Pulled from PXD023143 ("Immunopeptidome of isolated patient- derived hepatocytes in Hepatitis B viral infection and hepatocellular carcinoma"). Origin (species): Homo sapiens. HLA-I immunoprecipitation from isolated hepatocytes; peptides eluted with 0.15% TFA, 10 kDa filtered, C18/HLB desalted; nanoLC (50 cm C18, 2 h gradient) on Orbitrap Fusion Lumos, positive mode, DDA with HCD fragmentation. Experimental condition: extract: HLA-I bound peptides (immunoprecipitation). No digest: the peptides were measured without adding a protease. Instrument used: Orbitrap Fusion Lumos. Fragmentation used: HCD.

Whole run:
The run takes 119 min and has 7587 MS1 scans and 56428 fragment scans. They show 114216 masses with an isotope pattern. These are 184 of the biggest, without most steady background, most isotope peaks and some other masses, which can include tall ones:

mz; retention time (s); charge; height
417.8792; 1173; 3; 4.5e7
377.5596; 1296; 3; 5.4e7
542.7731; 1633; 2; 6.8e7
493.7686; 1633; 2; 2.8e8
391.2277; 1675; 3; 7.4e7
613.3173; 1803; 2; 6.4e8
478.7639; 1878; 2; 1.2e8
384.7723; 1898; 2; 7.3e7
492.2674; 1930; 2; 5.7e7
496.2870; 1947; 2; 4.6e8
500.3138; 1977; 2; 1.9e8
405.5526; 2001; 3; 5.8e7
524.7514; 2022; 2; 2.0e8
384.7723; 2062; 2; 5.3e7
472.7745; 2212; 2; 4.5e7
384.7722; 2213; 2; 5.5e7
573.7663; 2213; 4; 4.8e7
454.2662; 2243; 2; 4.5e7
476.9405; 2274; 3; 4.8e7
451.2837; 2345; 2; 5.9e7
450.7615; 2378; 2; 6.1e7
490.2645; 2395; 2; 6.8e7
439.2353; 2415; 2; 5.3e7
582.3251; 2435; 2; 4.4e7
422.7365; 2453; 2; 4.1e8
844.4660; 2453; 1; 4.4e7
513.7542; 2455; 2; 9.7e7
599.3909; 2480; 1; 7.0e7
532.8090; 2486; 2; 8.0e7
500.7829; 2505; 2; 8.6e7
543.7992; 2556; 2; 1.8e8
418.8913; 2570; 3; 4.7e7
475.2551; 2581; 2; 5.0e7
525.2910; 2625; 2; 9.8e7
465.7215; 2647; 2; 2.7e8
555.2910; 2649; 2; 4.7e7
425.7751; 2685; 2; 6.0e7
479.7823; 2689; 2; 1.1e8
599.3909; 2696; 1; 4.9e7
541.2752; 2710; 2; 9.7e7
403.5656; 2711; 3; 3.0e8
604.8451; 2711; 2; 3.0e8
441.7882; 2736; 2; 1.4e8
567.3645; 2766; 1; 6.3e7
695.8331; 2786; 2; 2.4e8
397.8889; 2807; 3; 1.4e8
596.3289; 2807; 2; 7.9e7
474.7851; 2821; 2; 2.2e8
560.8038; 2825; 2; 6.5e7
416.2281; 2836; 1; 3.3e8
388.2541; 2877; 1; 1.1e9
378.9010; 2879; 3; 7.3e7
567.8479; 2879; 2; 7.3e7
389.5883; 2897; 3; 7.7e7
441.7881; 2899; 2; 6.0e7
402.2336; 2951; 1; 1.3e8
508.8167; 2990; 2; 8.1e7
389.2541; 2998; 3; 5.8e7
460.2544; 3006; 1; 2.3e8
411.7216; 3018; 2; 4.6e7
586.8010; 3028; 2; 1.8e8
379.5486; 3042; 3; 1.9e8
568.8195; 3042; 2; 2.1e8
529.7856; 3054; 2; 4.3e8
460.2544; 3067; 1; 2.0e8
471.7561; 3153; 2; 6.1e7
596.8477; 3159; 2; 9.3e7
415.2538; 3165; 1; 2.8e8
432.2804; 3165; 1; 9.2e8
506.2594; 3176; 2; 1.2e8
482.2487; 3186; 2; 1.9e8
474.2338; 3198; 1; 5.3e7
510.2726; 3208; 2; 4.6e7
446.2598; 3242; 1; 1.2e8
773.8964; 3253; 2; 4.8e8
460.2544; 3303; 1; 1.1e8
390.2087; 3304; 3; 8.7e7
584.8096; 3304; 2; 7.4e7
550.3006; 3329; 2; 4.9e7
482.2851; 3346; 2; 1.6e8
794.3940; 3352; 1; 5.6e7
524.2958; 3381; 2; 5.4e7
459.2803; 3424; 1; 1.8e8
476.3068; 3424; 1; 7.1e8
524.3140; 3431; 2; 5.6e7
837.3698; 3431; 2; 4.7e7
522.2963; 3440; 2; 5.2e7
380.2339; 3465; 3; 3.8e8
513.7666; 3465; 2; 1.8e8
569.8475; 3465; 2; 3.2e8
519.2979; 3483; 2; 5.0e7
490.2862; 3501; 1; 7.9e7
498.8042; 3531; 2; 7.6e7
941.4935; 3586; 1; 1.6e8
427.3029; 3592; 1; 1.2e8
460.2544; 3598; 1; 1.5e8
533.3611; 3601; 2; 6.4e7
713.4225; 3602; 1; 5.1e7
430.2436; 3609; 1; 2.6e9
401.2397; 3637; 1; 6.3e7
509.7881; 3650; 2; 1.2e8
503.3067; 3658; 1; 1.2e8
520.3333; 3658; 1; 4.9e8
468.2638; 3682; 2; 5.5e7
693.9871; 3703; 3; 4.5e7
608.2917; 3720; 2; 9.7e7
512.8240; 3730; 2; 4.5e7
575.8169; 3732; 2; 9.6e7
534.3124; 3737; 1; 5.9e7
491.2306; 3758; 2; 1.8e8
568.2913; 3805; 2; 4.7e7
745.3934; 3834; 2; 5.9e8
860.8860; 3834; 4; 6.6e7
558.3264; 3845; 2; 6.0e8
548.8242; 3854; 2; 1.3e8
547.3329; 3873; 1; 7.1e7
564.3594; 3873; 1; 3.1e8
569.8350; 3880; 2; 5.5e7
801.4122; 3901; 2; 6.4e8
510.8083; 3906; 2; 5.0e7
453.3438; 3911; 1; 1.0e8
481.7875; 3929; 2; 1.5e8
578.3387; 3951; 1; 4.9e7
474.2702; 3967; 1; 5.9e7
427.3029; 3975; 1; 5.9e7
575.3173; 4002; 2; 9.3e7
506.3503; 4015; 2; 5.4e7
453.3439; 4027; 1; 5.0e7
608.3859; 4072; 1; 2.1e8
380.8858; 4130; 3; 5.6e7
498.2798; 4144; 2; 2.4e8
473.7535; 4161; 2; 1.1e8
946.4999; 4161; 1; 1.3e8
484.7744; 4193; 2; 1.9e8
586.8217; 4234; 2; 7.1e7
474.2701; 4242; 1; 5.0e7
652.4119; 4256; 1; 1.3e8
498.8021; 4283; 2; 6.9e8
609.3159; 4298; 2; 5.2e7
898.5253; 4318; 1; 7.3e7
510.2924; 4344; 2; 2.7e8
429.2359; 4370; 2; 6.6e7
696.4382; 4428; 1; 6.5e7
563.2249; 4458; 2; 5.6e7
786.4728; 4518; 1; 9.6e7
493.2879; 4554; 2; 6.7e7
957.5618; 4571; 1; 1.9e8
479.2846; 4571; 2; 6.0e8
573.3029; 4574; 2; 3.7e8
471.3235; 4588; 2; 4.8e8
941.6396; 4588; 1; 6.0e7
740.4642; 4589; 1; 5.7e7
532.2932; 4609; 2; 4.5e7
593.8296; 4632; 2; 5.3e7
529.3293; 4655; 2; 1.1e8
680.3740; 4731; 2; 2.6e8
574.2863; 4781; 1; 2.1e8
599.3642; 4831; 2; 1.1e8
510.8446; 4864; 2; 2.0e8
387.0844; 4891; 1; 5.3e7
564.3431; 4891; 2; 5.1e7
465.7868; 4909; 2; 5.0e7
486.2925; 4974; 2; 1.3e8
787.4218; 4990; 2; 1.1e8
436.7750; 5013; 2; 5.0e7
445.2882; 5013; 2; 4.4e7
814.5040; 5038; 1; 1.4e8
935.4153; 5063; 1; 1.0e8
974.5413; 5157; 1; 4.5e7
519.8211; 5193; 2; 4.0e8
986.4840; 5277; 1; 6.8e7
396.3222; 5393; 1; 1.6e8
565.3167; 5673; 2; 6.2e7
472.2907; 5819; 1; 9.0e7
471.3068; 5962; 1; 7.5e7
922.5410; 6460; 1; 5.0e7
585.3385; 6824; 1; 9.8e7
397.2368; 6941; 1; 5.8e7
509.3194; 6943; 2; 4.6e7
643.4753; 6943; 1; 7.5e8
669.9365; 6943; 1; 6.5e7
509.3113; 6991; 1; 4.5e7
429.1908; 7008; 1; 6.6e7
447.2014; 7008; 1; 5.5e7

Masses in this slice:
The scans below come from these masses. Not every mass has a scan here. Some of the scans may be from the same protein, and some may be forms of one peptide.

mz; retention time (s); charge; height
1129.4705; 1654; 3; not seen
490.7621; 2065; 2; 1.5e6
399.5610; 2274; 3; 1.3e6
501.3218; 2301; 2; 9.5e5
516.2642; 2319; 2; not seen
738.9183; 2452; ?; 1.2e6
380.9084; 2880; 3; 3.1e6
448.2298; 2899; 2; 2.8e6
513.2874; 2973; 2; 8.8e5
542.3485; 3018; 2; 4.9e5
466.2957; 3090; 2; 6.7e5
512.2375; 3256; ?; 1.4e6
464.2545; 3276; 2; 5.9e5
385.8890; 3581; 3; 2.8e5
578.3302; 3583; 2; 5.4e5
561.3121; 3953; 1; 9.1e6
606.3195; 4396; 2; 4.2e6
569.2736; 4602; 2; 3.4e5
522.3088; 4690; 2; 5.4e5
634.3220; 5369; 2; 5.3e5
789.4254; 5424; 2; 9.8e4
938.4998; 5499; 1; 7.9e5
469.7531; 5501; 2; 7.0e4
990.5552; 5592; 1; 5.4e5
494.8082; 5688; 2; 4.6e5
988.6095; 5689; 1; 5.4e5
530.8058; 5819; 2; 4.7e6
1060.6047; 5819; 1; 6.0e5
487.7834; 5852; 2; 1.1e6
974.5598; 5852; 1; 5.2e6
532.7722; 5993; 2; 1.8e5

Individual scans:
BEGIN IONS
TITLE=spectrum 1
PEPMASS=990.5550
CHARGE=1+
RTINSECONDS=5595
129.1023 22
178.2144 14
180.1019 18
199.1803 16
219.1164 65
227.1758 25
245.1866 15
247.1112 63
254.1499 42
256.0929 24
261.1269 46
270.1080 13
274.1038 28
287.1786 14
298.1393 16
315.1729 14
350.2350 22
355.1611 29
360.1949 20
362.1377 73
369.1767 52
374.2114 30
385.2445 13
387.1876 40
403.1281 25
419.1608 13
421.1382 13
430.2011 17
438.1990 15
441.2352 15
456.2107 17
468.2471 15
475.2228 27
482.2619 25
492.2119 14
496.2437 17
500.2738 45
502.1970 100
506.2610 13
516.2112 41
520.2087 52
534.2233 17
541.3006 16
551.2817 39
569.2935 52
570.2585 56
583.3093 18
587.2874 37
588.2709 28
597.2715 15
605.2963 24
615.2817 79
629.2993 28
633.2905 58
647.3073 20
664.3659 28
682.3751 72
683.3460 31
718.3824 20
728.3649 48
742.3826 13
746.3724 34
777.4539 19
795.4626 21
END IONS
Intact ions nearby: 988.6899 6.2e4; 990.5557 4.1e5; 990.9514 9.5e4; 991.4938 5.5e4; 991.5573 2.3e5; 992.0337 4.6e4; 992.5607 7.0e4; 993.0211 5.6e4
Identified fragments: 219.1164 = a2, 227.1758 = y2-H2O, 245.1866 = y2, 247.1112 = b2, 256.0929 = DGT-H2O internal, 274.1038 = DGT internal, 298.1393 = b3-CH4SO, 355.1611 = b4-CH4SO, 362.1377 = b3, 385.2445 = GTLL internal, 387.1876 = DGTL internal, 419.1608 = b4, 456.2107 = b5-CH4SO, 492.2119 = a5, 502.1970 = b5-H2O, 520.2087 = b5, 569.2935 = b6-CH4SO, 605.2963 = a6, 615.2817 = b6-H2O, 633.2905 = b6, 682.3751 = b7-CH4SO, 718.3824 = a7, 728.3649 = b7-H2O, 746.3724 = b7, 795.4626 = b8-CH4SO
Match: M(+15.99)VDGTLLLL - confident
Source protein: HLA class I histocompatibility antigen, alpha chain E (HLA-E, P13747)

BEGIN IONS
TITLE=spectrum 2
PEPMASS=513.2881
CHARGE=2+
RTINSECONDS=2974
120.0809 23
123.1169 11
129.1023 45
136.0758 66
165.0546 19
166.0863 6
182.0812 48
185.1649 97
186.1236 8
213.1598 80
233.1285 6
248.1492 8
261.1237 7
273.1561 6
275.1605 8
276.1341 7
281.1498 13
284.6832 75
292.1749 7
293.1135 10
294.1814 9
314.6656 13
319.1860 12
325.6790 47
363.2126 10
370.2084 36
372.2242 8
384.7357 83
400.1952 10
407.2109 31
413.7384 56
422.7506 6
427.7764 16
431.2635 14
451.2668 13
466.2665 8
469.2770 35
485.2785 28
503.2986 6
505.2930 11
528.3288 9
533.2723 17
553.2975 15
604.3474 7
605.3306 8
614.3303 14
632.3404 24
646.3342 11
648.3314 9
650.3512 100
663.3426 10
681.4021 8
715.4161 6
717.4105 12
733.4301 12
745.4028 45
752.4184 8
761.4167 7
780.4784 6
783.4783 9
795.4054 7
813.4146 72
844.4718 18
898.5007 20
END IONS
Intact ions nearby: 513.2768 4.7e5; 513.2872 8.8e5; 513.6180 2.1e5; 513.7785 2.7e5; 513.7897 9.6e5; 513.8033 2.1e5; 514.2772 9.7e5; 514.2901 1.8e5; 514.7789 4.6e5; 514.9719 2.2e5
Identified fragments: 136.0758 = immonium Y, 182.0812 = y1, 185.1649 = a2, 186.1236 = GK internal, 213.1598 = b2, 233.1285 = YP-CO internal, 261.1237 = YP internal, 273.1561 = SGK internal, 281.1498 = y2, 325.6790 = y6++, 370.2084 = PSGK internal, 372.2242 = SGKV internal, 407.2109 = y7++, 422.7506 = b8++, 466.2665 = y4, 469.2770 = PSGKV internal, 553.2975 = y5, 632.3404 = y6-H2O, 650.3512 = y6, 795.4054 = y7-H2O, 813.4146 = y7
Match: IVYPSGKVY - confident
Source protein: Obscurin-like protein 1 (OBSL1, O75147)

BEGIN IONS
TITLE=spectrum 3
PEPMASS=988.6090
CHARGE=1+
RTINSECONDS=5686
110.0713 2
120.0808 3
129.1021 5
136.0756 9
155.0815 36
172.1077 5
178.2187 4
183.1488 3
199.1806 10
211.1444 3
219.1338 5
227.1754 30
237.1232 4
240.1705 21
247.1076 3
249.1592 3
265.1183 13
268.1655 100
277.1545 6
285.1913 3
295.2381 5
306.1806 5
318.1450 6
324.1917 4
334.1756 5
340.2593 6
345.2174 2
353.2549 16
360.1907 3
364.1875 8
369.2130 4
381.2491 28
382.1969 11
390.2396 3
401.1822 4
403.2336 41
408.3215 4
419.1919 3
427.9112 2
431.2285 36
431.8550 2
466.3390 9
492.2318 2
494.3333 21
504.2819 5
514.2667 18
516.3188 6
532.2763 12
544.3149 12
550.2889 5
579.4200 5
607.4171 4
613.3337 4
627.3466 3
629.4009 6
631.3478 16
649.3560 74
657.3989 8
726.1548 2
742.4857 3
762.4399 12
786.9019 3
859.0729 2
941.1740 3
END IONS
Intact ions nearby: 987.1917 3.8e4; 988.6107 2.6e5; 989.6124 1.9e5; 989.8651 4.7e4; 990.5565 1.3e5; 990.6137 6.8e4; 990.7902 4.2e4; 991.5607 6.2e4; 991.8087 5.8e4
Identified fragments: 136.0756 = immonium Y, 199.1806 = a2, 219.1338 = y2, 227.1754 = b2, 268.1655 = LPG internal, 334.1756 = GIY internal, 340.2593 = b3, 364.1875 = y3-H2O, 381.2491 = LLPG internal, 382.1969 = y3, 431.2285 = PGIY internal, 466.3390 = a5, 494.3333 = b5, 532.2763 = PGIYT internal, 579.4200 = a6, 607.4171 = b6, 631.3478 = y6-H2O, 649.3560 = y6, 762.4399 = y7
Match: LLLPGIYTV - probable
Source protein: Carboxypeptidase N catalytic chain (CPN1, P15169)

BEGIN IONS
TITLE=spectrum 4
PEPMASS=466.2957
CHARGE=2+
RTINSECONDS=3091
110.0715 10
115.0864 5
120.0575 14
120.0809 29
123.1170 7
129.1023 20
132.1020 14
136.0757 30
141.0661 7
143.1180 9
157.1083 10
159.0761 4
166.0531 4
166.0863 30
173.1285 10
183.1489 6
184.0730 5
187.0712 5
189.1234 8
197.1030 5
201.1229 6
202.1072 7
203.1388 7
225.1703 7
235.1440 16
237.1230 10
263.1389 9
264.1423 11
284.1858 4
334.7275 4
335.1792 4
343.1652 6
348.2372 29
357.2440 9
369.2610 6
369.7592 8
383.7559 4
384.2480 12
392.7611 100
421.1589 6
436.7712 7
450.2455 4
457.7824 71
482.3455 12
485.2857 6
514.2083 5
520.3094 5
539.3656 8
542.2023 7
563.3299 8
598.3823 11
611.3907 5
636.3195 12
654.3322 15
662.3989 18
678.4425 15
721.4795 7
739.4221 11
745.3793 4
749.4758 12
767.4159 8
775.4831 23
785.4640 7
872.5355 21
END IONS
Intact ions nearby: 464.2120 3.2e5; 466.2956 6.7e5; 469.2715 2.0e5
Identified fragments: 120.0809 = immonium F, 166.0863 = y1, 237.1230 = y2, 348.2372 = b6++, 369.2610 = b3, 383.7559 = b7++, 450.2455 = y4, 457.7824 = prec-NH3++, 482.3455 = b4, 539.3656 = b5, 563.3299 = y5, 662.3989 = y6, 678.4425 = b6-NH3, 749.4758 = b7-NH3, 775.4831 = y7
Match: RLVIGRAF - confident
Source protein: Isovaleryl-CoA dehydrogenase, mitochondrial (IVD, P26440)

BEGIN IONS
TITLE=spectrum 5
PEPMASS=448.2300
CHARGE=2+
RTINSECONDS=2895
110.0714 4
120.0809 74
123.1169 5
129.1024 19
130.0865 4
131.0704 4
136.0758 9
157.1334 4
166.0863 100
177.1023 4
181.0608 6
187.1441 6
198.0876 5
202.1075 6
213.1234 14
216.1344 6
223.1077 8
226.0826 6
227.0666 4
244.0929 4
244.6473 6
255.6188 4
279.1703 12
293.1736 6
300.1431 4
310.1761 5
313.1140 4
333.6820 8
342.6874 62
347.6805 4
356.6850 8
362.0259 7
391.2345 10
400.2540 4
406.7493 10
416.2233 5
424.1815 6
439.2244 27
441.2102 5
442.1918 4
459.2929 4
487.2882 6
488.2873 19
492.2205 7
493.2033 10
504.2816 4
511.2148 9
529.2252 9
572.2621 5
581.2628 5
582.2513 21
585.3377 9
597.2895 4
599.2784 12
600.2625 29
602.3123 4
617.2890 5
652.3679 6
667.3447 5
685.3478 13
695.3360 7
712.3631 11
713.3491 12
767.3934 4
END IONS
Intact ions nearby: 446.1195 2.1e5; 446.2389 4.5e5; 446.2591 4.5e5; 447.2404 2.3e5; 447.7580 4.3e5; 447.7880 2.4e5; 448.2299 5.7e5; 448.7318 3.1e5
Identified fragments: 120.0809 = immonium F, 166.0863 = y1, 216.1344 = SK internal, 226.0826 = b2-H2O, 227.0666 = b2-NH3, 244.0929 = b2, 279.1703 = y2, 300.1431 = b6-H2O++, 313.1140 = b3-H2O, 356.6850 = b7-H2O++, 400.2540 = KSAL internal, 439.2244 = prec-H2O++, 441.2102 = b4-H2O, 442.1918 = b4-NH3, 529.2252 = b5-NH3, 599.2784 = b6-H2O, 600.2625 = b6-NH3, 617.2890 = b6, 652.3679 = y6, 712.3631 = b7-H2O, 713.3491 = b7-NH3, 767.3934 = y7
Match: QDSKSALF - confident
Source protein: Rabankyrin-5 (ANKFY1, Q9P2R3)

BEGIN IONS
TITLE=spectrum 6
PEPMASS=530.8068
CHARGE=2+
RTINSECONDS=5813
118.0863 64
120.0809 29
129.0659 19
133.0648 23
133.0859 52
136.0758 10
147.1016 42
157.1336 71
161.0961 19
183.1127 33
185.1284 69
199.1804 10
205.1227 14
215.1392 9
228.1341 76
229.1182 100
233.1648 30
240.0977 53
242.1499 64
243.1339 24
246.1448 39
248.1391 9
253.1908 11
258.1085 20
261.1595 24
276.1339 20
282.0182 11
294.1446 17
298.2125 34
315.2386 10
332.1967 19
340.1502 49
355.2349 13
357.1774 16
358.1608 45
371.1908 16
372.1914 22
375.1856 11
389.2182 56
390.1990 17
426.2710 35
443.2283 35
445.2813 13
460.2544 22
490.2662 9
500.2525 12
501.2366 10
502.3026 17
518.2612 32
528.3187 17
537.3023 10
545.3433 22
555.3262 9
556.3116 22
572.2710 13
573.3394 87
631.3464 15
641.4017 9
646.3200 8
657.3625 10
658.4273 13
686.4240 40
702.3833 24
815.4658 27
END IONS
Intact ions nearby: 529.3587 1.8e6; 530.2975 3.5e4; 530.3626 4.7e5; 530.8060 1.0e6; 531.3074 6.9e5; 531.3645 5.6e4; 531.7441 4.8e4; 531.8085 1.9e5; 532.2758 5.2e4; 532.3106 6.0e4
Identified fragments: 118.0863 = y1, 120.0809 = immonium F, 157.1336 = a2, 185.1284 = b2, 228.1341 = y2-H2O, 229.1182 = y2-NH3, 246.1448 = y2, 298.2125 = b3, 355.2349 = LIQ internal, 357.1774 = y3-H2O, 358.1608 = y3-NH3, 371.1908 = LEQ internal, 372.1914 = FLE-H2O internal, 375.1856 = y3, 389.2182 = IQF internal, 390.1990 = FLE internal, 426.2710 = b4, 502.3026 = LIQF internal, 518.2612 = QFLE internal, 545.3433 = a5, 555.3262 = b5-H2O, 556.3116 = b5-NH3, 573.3394 = b5, 658.4273 = a6, 686.4240 = b6, 815.4658 = b7
Match: ALIQFLEQV - confident
Source protein: Carboxypeptidase N catalytic chain (CPN1, P15169)

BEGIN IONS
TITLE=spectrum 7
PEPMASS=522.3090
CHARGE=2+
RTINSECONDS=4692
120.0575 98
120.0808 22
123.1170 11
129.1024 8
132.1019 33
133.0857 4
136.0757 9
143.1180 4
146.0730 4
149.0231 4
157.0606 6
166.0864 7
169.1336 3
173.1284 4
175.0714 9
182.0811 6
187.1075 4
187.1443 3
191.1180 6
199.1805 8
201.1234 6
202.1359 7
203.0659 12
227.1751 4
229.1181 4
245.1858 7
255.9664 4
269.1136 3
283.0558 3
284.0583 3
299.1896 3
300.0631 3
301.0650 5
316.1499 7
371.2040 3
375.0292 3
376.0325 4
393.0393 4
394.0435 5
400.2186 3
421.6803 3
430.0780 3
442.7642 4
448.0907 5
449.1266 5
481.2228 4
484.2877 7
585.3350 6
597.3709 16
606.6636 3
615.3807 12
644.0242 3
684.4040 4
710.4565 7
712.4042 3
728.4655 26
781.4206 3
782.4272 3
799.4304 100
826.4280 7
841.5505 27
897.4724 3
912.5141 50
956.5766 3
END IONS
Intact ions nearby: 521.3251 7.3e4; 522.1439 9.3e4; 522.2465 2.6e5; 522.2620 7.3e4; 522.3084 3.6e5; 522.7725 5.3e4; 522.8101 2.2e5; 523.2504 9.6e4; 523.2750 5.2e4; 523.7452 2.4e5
Identified fragments: 132.1019 = y1, 175.0714 = a2, 201.1234 = DL-CO internal, 203.0659 = b2, 227.1751 = y2-H2O, 229.1181 = DL internal, 245.1858 = y2, 299.1896 = y5-H2O++, 316.1499 = b3, 371.2040 = RVD internal, 400.2186 = b7++, 484.2877 = LRVD internal, 585.3350 = b5, 597.3709 = y5-H2O, 615.3807 = y5, 684.4040 = b6, 710.4565 = y6-H2O, 728.4655 = y6, 781.4206 = b7-H2O, 782.4272 = b7-H2O M+1, 799.4304 = b7, 841.5505 = y7, 912.5141 = b8, 956.5766 = y8
Match: SDLLRVDII - confident
Source protein: Galactose mutarotase (GALM, Q96C23)

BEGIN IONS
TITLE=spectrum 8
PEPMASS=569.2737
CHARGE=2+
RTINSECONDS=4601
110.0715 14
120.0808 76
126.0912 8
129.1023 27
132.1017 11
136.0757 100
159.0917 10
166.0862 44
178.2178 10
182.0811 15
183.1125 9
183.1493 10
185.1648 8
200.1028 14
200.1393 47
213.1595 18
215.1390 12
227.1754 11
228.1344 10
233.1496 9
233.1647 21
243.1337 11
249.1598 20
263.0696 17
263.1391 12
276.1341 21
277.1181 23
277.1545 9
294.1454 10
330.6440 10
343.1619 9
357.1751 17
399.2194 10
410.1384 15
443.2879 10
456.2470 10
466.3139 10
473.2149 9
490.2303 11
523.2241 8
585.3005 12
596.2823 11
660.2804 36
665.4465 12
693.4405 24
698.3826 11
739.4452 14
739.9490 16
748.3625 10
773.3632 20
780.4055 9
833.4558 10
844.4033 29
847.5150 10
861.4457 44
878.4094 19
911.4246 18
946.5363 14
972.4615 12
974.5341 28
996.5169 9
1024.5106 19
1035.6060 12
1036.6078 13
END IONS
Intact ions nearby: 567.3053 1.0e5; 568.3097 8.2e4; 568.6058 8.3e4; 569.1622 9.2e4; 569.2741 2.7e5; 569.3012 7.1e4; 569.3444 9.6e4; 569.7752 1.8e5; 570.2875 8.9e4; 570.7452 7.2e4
Identified fragments: 110.0715 = immonium H, 120.0808 = immonium F, 166.0862 = y1, 263.0696 = b2, 276.1341 = y2-H2O, 277.1181 = y2-NH3, 294.1454 = y2, 330.6440 = b5++, 410.1384 = b3, 523.2241 = b4, 596.2823 = b5-CH4SO, 660.2804 = b5, 773.3632 = b6, 780.4055 = b7-CH4SO, 844.4033 = b7, 972.4615 = b8
Match: M(+15.99)DFIHIAQF - confident
Source protein: TBC1 domain family member 12 (TBC1D12, O60347)

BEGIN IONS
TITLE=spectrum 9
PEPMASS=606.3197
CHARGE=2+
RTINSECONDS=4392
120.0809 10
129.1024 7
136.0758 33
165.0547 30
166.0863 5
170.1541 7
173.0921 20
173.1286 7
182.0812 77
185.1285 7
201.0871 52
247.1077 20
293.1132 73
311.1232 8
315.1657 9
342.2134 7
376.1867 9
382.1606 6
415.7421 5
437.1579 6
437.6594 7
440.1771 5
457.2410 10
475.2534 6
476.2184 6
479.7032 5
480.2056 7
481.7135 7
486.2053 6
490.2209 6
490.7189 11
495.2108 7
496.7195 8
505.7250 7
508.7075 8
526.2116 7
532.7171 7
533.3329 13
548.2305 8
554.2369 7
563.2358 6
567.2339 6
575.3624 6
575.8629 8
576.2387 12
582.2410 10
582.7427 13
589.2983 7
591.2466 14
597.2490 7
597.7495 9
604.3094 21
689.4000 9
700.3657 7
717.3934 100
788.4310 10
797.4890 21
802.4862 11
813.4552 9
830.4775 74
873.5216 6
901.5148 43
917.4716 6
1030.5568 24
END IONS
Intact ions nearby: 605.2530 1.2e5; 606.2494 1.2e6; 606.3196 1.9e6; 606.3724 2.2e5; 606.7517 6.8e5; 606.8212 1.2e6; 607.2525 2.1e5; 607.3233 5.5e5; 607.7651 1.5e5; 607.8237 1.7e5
Identified fragments: 120.0809 = immonium F, 136.0758 = immonium Y, 173.0921 = AE-CO internal, 182.0812 = y1, 185.1285 = IA internal, 201.0871 = AE internal, 293.1132 = y2-H2O, 311.1232 = y2, 342.2134 = b3, 376.1867 = DFL internal, 382.1606 = y3, 415.7421 = b7++, 457.2410 = b4, 475.2534 = VDFL internal, 604.3094 = b5, 689.4000 = a6, 700.3657 = b6-NH3, 717.3934 = b6, 802.4862 = a7, 813.4552 = b7-NH3, 830.4775 = b7, 873.5216 = a8, 901.5148 = b8, 1030.5568 = b9
Match: KNVDFLIAEY - confident
Source protein: Betaine--homocysteine S-methyltransferase 1 (BHMT, Q93088) (or a close relative)

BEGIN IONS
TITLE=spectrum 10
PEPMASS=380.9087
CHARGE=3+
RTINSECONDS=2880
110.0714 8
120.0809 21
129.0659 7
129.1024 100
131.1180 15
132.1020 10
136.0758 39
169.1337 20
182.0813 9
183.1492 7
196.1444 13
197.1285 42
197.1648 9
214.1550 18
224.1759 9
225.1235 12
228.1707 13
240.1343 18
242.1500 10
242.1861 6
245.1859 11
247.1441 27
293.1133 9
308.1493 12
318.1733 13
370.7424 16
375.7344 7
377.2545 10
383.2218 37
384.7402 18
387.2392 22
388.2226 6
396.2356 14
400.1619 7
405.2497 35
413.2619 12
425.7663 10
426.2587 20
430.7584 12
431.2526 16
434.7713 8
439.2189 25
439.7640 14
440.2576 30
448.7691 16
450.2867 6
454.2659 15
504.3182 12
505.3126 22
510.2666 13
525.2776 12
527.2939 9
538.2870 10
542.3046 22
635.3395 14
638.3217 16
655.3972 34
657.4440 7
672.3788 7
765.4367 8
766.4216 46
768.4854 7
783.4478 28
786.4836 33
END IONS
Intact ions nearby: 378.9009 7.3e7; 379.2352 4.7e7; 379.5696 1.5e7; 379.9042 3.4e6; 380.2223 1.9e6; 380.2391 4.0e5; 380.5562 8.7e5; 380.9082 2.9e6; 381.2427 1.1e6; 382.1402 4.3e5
Identified fragments: 132.1020 = y1, 214.1550 = a2, 225.1235 = b2-NH3, 242.1500 = b2, 245.1859 = y2, 384.7402 = y6-H2O++, 439.7640 = b7-H2O++, 440.2576 = b7-NH3++, 448.7691 = b7++, 450.2867 = y7++, 505.3126 = b8++, 657.4440 = y5, 786.4836 = y6
Match: IQIERQKIL - probable
Source protein: E3 ubiquitin-protein ligase TRIM22 (TRIM22, Q8IYM9)

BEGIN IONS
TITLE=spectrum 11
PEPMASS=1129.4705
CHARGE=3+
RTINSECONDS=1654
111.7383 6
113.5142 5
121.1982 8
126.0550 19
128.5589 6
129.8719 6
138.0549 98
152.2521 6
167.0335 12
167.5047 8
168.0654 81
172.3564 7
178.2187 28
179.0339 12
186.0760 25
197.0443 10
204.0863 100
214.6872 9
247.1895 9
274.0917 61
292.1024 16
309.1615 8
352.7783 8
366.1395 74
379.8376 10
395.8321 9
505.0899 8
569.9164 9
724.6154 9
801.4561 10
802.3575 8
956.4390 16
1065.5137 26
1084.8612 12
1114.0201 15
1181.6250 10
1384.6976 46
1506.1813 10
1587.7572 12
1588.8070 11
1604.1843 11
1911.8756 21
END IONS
Identified fragments: none
Match: unknown

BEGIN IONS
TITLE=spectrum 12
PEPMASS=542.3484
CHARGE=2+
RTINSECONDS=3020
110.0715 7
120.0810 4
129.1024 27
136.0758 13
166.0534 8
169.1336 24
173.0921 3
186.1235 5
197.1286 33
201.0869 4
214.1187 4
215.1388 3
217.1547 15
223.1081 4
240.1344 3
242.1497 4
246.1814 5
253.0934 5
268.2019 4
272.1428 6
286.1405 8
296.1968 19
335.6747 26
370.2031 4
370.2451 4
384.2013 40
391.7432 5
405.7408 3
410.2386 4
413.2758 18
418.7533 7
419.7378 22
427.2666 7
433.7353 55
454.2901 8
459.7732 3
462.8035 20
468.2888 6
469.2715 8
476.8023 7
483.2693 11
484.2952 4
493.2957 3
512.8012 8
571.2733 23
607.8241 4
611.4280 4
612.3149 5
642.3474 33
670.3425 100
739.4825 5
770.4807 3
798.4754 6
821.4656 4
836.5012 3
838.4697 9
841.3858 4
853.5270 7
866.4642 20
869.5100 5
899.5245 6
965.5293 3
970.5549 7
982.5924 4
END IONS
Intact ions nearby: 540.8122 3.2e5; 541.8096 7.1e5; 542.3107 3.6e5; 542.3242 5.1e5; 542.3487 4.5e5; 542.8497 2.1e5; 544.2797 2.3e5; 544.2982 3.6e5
Identified fragments: 240.1344 = b2-NH3, 370.2451 = b6++, 418.7533 = b7-NH3++, 427.2666 = b7++, 468.2888 = b8-NH3++, 476.8023 = b8++, 611.4280 = b5, 739.4825 = b6, 836.5012 = b7-NH3, 853.5270 = b7
Match: KQKLLQNVL - probable
Source protein: Nesprin-1 (SYNE1, Q8NF91)

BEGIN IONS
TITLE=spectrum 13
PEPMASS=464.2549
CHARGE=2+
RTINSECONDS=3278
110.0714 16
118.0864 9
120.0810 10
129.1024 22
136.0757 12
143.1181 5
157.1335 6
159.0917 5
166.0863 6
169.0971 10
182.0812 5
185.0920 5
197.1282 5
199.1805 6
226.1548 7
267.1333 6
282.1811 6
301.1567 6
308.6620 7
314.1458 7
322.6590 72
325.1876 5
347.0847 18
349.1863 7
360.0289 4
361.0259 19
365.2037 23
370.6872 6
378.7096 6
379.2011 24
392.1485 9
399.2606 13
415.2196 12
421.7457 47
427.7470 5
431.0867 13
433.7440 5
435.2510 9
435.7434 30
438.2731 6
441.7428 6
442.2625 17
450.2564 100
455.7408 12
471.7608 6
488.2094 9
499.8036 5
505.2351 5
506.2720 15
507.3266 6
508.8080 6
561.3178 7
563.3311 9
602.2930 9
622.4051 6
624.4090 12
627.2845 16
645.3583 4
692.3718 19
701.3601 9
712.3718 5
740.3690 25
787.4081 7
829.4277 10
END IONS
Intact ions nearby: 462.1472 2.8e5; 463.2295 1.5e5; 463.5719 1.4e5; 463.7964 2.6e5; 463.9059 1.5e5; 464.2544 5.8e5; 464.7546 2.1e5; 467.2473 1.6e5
Identified fragments: none
Match: no peptide assigned

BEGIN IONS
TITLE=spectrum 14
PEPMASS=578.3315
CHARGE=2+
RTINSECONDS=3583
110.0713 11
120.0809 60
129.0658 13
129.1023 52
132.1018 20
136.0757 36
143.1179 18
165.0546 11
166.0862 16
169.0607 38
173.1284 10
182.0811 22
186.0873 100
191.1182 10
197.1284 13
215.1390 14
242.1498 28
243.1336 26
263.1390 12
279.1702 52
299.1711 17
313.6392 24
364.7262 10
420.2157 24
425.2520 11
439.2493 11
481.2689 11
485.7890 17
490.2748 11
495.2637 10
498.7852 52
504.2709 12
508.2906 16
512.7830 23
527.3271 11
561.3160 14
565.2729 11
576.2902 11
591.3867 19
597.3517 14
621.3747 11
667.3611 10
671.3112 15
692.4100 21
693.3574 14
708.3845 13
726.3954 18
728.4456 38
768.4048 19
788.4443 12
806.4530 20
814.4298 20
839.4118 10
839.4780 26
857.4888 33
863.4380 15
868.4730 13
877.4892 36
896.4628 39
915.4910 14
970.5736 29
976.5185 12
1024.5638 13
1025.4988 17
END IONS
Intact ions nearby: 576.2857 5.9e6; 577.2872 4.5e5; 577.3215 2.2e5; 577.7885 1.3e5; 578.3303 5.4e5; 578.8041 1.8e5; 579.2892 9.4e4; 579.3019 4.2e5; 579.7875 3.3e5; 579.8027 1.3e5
Identified fragments: 110.0713 = immonium H, 120.0809 = immonium F, 132.1018 = y1, 169.0607 = b2-NH3, 186.0873 = b2, 215.1390 = IE-CO internal, 242.1498 = QI internal, 243.1336 = IE internal, 279.1702 = y2, 299.1711 = b3, 364.7262 = y6++, 439.2493 = b8++, 485.7890 = y8++, 504.2709 = b9-NH3++, 508.2906 = IEHK internal, 512.7830 = b9++, 565.2729 = b5, 591.3867 = y5, 728.4456 = y6, 788.4443 = b7-H2O, 806.4530 = b7, 839.4780 = y7-H2O, 857.4888 = y7, 877.4892 = b8, 970.5736 = y8, 1024.5638 = b9
Match: GQIEHKLAFL - confident
Source protein: Lipid droplet-associated hydrolase (LDAH, Q9H6V9)

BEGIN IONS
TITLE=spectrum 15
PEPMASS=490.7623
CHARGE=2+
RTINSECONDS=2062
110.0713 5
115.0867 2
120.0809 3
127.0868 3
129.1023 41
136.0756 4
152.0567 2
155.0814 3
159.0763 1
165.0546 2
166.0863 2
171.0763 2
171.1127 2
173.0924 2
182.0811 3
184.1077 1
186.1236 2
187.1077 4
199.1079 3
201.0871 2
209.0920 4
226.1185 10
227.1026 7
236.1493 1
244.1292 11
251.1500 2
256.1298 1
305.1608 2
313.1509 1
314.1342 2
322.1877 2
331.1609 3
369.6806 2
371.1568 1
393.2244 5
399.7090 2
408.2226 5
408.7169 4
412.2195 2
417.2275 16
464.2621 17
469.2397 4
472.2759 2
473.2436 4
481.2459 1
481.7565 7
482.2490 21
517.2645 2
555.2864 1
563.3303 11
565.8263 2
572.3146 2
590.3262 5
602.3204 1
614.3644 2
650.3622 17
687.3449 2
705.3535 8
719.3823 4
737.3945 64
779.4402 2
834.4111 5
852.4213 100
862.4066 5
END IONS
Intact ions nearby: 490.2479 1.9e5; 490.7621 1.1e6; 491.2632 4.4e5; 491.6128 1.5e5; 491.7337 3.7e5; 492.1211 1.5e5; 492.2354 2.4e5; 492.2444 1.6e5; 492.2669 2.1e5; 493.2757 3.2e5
Identified fragments: 120.0809 = immonium F, 166.0863 = y1, 171.1127 = VA internal, 187.1077 = SV internal, 201.0871 = b4-NH3++, 226.1185 = b2-H2O, 227.1026 = b2-NH3, 244.1292 = b2, 305.1608 = y2-NH3, 313.1509 = b3-H2O, 314.1342 = b3-NH3, 322.1877 = y2, 331.1609 = b3, 393.2244 = y3, 399.7090 = b8-NH3++, 408.2226 = b8++, 464.2621 = y4, 481.7565 = prec-H2O++, 482.2490 = prec-NH3++, 517.2645 = b5, 563.3303 = y5, 650.3622 = y6, 719.3823 = y7-H2O, 737.3945 = y7, 834.4111 = y8-H2O, 852.4213 = y8
Match: KDSSVAARF - confident
Source protein: Cleavage and polyadenylation specificity factor subunit 5 (NUDT21, O43809)

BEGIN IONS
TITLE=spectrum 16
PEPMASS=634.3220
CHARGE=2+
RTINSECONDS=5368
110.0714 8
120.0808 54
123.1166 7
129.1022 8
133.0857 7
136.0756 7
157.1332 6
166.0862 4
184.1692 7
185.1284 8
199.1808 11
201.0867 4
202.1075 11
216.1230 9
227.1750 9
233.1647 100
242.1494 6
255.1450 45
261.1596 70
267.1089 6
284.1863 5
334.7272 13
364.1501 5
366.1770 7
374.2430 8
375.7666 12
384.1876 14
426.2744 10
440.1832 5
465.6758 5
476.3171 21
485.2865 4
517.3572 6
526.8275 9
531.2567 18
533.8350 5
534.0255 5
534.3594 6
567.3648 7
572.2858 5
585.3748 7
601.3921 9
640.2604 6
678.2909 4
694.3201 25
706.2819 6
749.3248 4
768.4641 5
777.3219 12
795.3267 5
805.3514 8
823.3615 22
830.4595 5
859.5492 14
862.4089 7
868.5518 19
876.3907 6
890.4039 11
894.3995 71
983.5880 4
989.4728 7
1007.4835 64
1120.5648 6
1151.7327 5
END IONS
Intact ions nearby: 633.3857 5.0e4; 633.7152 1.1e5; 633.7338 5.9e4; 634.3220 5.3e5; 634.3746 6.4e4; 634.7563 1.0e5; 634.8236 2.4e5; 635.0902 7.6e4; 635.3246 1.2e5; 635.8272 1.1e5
Identified fragments: 110.0714 = immonium H, 120.0808 = immonium F, 136.0756 = immonium Y, 157.1332 = IA-CO internal, 185.1284 = IA internal, 199.1808 = LI-CO internal, 201.0867 = AE internal, 227.1750 = LI internal, 233.1647 = a2, 255.1450 = y2, 261.1596 = b2, 267.1089 = EH internal, 364.1501 = AEY internal, 366.1770 = y3-H2O, 374.2430 = b3, 384.1876 = y3, 440.1832 = EYF internal, 531.2567 = y4, 694.3201 = y5, 805.3514 = y6-H2O, 823.3615 = y6, 876.3907 = y7-H2O, 894.3995 = y7, 989.4728 = y8-H2O, 1007.4835 = y8, 1120.5648 = y9
Match: FLIAEYFEHV - confident
Source protein: Betaine--homocysteine S-methyltransferase 1 (BHMT, Q93088) (or a close relative)

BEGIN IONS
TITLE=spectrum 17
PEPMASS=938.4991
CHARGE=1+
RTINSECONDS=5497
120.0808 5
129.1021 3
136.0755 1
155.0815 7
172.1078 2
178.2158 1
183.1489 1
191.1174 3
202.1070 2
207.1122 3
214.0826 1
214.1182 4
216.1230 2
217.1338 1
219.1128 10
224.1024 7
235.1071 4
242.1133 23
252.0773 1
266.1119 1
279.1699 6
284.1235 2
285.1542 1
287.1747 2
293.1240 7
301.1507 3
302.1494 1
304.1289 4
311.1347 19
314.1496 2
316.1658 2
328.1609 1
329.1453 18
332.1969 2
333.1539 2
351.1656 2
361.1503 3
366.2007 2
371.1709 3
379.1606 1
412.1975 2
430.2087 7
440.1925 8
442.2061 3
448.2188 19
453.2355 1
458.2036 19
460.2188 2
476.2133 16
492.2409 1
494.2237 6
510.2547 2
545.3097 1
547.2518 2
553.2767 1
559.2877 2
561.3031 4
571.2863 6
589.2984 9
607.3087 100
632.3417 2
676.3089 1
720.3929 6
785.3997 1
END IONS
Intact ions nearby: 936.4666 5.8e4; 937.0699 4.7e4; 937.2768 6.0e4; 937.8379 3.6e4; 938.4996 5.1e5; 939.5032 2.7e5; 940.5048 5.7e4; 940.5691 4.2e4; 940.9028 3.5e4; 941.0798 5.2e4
Identified fragments: 120.0808 = immonium F, 191.1174 = a2, 219.1128 = b2, 224.1024 = PGS-H2O internal, 242.1133 = PGS internal, 279.1699 = y2, 329.1453 = PGSS internal, 332.1969 = b3, 366.2007 = y3, 379.1606 = GSSF internal, 453.2355 = y4, 476.2133 = PGSSF internal, 492.2409 = y5-H2O, 510.2547 = y5, 589.2984 = y6-H2O, 607.3087 = y6, 720.3929 = y7
Match: FAIPGSSFL - confident
Source protein: Transmembrane protein 41A (TMEM41A, Q96HV5)

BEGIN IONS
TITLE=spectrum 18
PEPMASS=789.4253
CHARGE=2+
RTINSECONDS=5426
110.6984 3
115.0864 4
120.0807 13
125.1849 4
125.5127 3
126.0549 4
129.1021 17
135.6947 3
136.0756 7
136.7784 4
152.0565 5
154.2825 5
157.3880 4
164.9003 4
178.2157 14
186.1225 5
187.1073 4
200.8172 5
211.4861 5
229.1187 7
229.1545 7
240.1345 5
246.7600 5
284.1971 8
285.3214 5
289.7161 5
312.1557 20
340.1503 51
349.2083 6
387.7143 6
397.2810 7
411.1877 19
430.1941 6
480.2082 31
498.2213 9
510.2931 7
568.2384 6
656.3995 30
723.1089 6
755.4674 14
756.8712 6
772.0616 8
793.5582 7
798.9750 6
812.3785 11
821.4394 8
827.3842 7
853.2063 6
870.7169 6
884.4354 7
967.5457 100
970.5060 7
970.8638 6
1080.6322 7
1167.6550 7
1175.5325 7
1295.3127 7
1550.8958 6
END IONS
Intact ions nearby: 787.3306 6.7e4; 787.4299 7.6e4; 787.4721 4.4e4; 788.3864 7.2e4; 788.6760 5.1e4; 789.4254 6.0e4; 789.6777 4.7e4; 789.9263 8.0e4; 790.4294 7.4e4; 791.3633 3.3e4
Identified fragments: 129.1021 = y1-H2O, 229.1187 = EV internal, 312.1557 = a3, 340.1503 = b3, 411.1877 = b4, 480.2082 = b5-H2O, 498.2213 = b5, 510.2931 = PADLL internal, 656.3995 = y6, 755.4674 = y7, 967.5457 = y9, 1080.6322 = y10, 1167.6550 = y11
Match: (-17.03)-QEVASLPDVPADLLK - probable
Source protein: Aspartyl/asparaginyl beta-hydroxylase (ASPH, Q12797)

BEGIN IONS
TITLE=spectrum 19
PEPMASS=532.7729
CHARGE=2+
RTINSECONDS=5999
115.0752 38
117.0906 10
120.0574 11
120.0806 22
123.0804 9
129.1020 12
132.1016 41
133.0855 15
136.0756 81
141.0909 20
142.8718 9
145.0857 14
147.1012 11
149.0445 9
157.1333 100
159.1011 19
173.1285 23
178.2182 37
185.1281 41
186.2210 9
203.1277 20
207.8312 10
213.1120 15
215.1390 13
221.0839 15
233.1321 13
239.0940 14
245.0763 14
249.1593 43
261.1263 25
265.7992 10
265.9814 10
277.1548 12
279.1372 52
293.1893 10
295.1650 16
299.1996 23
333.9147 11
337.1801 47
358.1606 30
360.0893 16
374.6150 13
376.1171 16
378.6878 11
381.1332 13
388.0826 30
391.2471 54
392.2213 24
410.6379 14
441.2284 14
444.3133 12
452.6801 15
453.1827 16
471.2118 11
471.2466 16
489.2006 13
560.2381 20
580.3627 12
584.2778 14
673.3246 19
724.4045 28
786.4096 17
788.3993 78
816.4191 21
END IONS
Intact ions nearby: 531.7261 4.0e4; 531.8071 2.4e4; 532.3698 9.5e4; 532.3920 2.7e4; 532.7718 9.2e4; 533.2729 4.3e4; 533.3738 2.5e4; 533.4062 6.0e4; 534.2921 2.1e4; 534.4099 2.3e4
Identified fragments: 132.1016 = y1, 157.1333 = a2, 185.1281 = b2, 215.1390 = y2-CH4SO, 261.1263 = y2-H2O, 279.1372 = y2, 358.1606 = DEI internal, 376.1171 = MDE internal, 392.2213 = y3, 471.2466 = DEIL internal, 489.2006 = LMDE internal, 560.2381 = b5, 673.3246 = b6, 786.4096 = b7, 816.4191 = y7-CH4SO
Match: ALMDEILM(+15.99)L - confident
Source protein: Nesprin-1 (SYNE1, Q8NF91)

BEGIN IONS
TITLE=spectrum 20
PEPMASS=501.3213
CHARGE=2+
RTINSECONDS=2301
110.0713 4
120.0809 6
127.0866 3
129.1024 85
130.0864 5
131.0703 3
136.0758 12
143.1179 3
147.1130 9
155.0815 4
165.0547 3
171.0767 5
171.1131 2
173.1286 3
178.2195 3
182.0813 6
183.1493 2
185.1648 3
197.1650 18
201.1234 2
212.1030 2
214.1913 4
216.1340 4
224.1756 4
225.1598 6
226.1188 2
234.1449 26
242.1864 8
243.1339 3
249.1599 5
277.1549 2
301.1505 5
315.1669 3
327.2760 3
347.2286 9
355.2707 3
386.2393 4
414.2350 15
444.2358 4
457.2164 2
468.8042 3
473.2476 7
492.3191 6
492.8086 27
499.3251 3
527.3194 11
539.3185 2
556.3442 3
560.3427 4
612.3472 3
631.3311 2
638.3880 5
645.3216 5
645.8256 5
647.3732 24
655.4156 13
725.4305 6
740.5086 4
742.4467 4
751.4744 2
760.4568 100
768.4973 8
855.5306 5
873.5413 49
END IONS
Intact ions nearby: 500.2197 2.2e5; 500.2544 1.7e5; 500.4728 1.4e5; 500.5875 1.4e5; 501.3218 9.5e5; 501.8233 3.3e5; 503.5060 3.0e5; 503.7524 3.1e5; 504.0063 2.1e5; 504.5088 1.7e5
Identified fragments: 129.1024 = y1-H2O, 130.0864 = y1-NH3, 147.1130 = y1, 173.1286 = LS-CO internal, 201.1234 = LS internal, 214.1913 = a2, 216.1340 = y2-H2O, 224.1756 = b2-H2O, 225.1598 = b2-NH3, 234.1449 = y2, 242.1864 = b2, 301.1505 = SNV internal, 315.1669 = LSN internal, 327.2760 = a3, 347.2286 = y3, 355.2707 = b3, 414.2350 = LSNV internal, 492.3191 = prec-H2O++, 492.8086 = prec-NH3++, 539.3185 = b5-NH3, 556.3442 = b5, 560.3427 = y5, 638.3880 = b6-NH3, 647.3732 = y6, 655.4156 = b6, 740.5086 = a7, 742.4467 = y7-H2O, 751.4744 = b7-NH3, 760.4568 = y7, 768.4973 = b7, 855.5306 = b8, 873.5413 = y8
Match: KILSNVISK - confident
Source protein: C-myc promoter-binding protein (DENND4A, Q7Z401)

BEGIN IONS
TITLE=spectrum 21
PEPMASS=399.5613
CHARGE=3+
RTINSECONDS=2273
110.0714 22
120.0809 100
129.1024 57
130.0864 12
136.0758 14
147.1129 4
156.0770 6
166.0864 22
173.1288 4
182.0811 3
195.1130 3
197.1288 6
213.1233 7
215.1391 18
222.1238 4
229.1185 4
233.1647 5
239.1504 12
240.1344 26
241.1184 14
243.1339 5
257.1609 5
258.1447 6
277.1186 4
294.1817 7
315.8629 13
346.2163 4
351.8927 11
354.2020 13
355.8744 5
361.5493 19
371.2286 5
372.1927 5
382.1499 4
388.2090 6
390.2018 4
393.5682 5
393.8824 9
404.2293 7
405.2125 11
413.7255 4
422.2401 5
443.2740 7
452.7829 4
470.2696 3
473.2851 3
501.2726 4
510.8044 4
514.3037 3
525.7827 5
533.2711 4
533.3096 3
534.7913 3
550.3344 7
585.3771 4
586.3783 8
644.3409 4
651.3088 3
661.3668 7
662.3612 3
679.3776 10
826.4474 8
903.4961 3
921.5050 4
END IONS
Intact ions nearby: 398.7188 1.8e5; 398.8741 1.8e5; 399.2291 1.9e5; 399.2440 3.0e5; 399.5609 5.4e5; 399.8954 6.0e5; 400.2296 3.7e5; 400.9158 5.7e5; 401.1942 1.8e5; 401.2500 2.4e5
Identified fragments: 120.0809 = immonium F, 166.0864 = y1, 215.1391 = EL-CO internal, 240.1344 = b2-H2O, 241.1184 = b2-NH3, 243.1339 = EL internal, 257.1609 = KQ internal, 258.1447 = b2, 277.1186 = FE internal, 294.1817 = y2, 354.2020 = b3-NH3, 371.2286 = b3, 372.1927 = ELF-H2O internal, 390.2018 = ELF internal, 393.8824 = prec-NH3+++, 404.2293 = y3-H2O, 405.2125 = y3-NH3, 413.7255 = y6++, 422.2401 = y3, 470.2696 = y7++, 501.2726 = b4-NH3, 525.7827 = y8-H2O++, 533.2711 = FEKQ internal, 533.3096 = y4-NH3, 534.7913 = y8++, 550.3344 = y4, 661.3668 = y5-H2O, 679.3776 = y5, 826.4474 = y6, 903.4961 = b7
Match: KELFEKQKF - confident
Source protein: Betaine--homocysteine S-methyltransferase 1 (BHMT, Q93088)

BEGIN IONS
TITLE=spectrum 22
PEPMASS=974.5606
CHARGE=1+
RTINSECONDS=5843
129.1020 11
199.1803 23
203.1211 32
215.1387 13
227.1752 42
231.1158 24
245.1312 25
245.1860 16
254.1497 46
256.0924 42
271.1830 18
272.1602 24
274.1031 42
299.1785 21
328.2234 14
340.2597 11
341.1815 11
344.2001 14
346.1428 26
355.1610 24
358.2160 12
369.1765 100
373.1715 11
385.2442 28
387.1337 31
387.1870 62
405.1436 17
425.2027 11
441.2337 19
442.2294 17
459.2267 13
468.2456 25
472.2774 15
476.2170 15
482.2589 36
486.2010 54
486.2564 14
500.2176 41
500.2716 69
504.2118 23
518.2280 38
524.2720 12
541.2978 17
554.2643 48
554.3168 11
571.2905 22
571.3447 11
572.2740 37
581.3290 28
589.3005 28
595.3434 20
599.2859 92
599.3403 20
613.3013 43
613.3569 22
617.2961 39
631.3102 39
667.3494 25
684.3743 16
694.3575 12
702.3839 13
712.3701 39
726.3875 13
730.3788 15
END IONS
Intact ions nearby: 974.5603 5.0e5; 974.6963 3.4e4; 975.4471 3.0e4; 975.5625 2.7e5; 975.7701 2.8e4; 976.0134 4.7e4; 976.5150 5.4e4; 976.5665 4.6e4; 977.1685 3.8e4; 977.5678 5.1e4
Relative to scan 1, this peptide measures about 15.99 Da lighter. The peaks in common include scan 1's y2. Moved by the same mass: scan 1's b2 to 231.1158, b3 to 346.1428, b5 to 504.2118, b6 to 617.2961, b7 to 730.3788.
Identified fragments: 203.1211 = a2, 227.1752 = y2-H2O, 231.1158 = b2, 245.1860 = y2, 254.1497 = GTL-H2O internal, 256.0924 = DGT-H2O internal, 272.1602 = GTL internal, 274.1031 = DGT internal, 328.2234 = TLL internal, 340.2597 = y3-H2O, 346.1428 = b3, 373.1715 = VDGT internal, 385.2442 = GTLL internal, 387.1870 = DGTL internal, 476.2170 = a5, 486.2010 = b5-H2O, 504.2118 = b5, 589.3005 = a6, 599.2859 = b6-H2O, 617.2961 = b6, 702.3839 = a7, 712.3701 = b7-H2O, 730.3788 = b7
Match: MVDGTLLLL - confident
Source protein: HLA class I histocompatibility antigen, alpha chain E (HLA-E, P13747)

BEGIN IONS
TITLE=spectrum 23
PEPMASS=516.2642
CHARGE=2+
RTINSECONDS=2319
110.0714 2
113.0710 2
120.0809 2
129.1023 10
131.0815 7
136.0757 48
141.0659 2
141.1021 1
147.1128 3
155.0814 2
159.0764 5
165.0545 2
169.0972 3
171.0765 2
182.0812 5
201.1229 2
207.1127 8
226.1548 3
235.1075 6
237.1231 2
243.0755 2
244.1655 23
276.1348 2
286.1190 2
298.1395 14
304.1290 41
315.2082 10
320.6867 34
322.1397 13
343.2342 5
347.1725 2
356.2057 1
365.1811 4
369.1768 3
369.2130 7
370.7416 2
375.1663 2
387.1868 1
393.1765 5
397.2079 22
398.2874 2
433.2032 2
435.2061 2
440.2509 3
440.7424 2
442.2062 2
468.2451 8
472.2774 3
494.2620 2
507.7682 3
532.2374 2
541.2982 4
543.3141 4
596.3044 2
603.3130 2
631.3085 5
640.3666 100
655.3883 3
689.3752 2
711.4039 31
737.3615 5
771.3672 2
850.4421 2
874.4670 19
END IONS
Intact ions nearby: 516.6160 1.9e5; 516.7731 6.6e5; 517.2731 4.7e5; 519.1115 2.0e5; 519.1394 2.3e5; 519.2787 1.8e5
Identified fragments: none
Match: unassigned
Seems to contain ions of: GTYAPAEVPK [z=2] - 147.1128 = y1, 159.0764 = b2, 244.1655 = y2, 322.1397 = b3, 343.2342 = y3, 393.1765 = b4, 472.2774 = y4, 543.3141 = y5, 640.3666 = y6, 711.4039 = y7, 874.4670 = y8

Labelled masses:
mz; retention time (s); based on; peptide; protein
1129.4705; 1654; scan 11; no label; -
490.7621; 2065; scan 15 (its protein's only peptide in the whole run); KDSSVAARF; NUDT21 (rests on one peptide)
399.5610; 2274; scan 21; KELFEKQKF; BHMT
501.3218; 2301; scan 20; KILSNVISK; DENND4A
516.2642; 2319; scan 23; no label; -
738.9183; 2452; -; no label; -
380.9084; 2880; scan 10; IQIERQKIL; TRIM22
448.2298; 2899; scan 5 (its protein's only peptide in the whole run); QDSKSALF; ANKFY1 (rests on one peptide)
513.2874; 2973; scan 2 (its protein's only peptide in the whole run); IVYPSGKVY; OBSL1 (rests on one peptide)
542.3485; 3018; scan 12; KQKLLQNVL; SYNE1
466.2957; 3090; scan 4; RLVIGRAF; IVD
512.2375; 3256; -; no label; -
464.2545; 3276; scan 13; no label; -
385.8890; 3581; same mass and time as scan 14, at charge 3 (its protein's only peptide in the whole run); GQIEHKLAFL; LDAH (rests on one peptide)
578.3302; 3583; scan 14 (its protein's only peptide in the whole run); GQIEHKLAFL; LDAH (rests on one peptide)
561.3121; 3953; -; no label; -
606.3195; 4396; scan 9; KNVDFLIAEY; BHMT (or a close relative)
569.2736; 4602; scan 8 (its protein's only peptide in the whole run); M(+15.99)DFIHIAQF; TBC1D12 (rests on one peptide)
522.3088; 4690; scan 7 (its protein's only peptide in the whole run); SDLLRVDII; GALM (rests on one peptide)
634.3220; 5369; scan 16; FLIAEYFEHV; BHMT (or a close relative)
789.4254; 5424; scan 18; (-17.03)-QEVASLPDVPADLLK; ASPH
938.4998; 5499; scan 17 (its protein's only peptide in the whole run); FAIPGSSFL; TMEM41A (rests on one peptide)
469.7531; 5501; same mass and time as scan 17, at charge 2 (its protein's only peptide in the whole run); FAIPGSSFL; TMEM41A (rests on one peptide)
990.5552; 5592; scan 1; M(+15.99)VDGTLLLL; HLA-E
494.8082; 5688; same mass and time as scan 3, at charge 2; LLLPGIYTV; CPN1
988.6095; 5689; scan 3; LLLPGIYTV; CPN1
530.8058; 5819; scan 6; ALIQFLEQV; CPN1
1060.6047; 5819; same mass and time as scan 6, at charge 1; ALIQFLEQV; CPN1
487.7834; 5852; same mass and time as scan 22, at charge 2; MVDGTLLLL; HLA-E
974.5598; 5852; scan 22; MVDGTLLLL; HLA-E
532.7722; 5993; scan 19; ALMDEILM(+15.99)L; SYNE1

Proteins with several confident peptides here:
- Scans 3 and 6: 2 peptides of Carboxypeptidase N catalytic chain (CPN1, P15169). These scans cover residues 330-338 and 379-387 of its 458 residues.
- Scans 9, 16 and 21: 3 peptides of Betaine--homocysteine S-methyltransferase 1 (BHMT, Q93088). These scans cover residues 151-164 and 395-403 of its 406 residues. 2 of the peptides could also come from a close relative.
- Scans 12 and 19: 2 peptides of Nesprin-1 (SYNE1, Q8NF91). These scans cover residues 6005-6013 and 6309-6317 of its 8797 residues.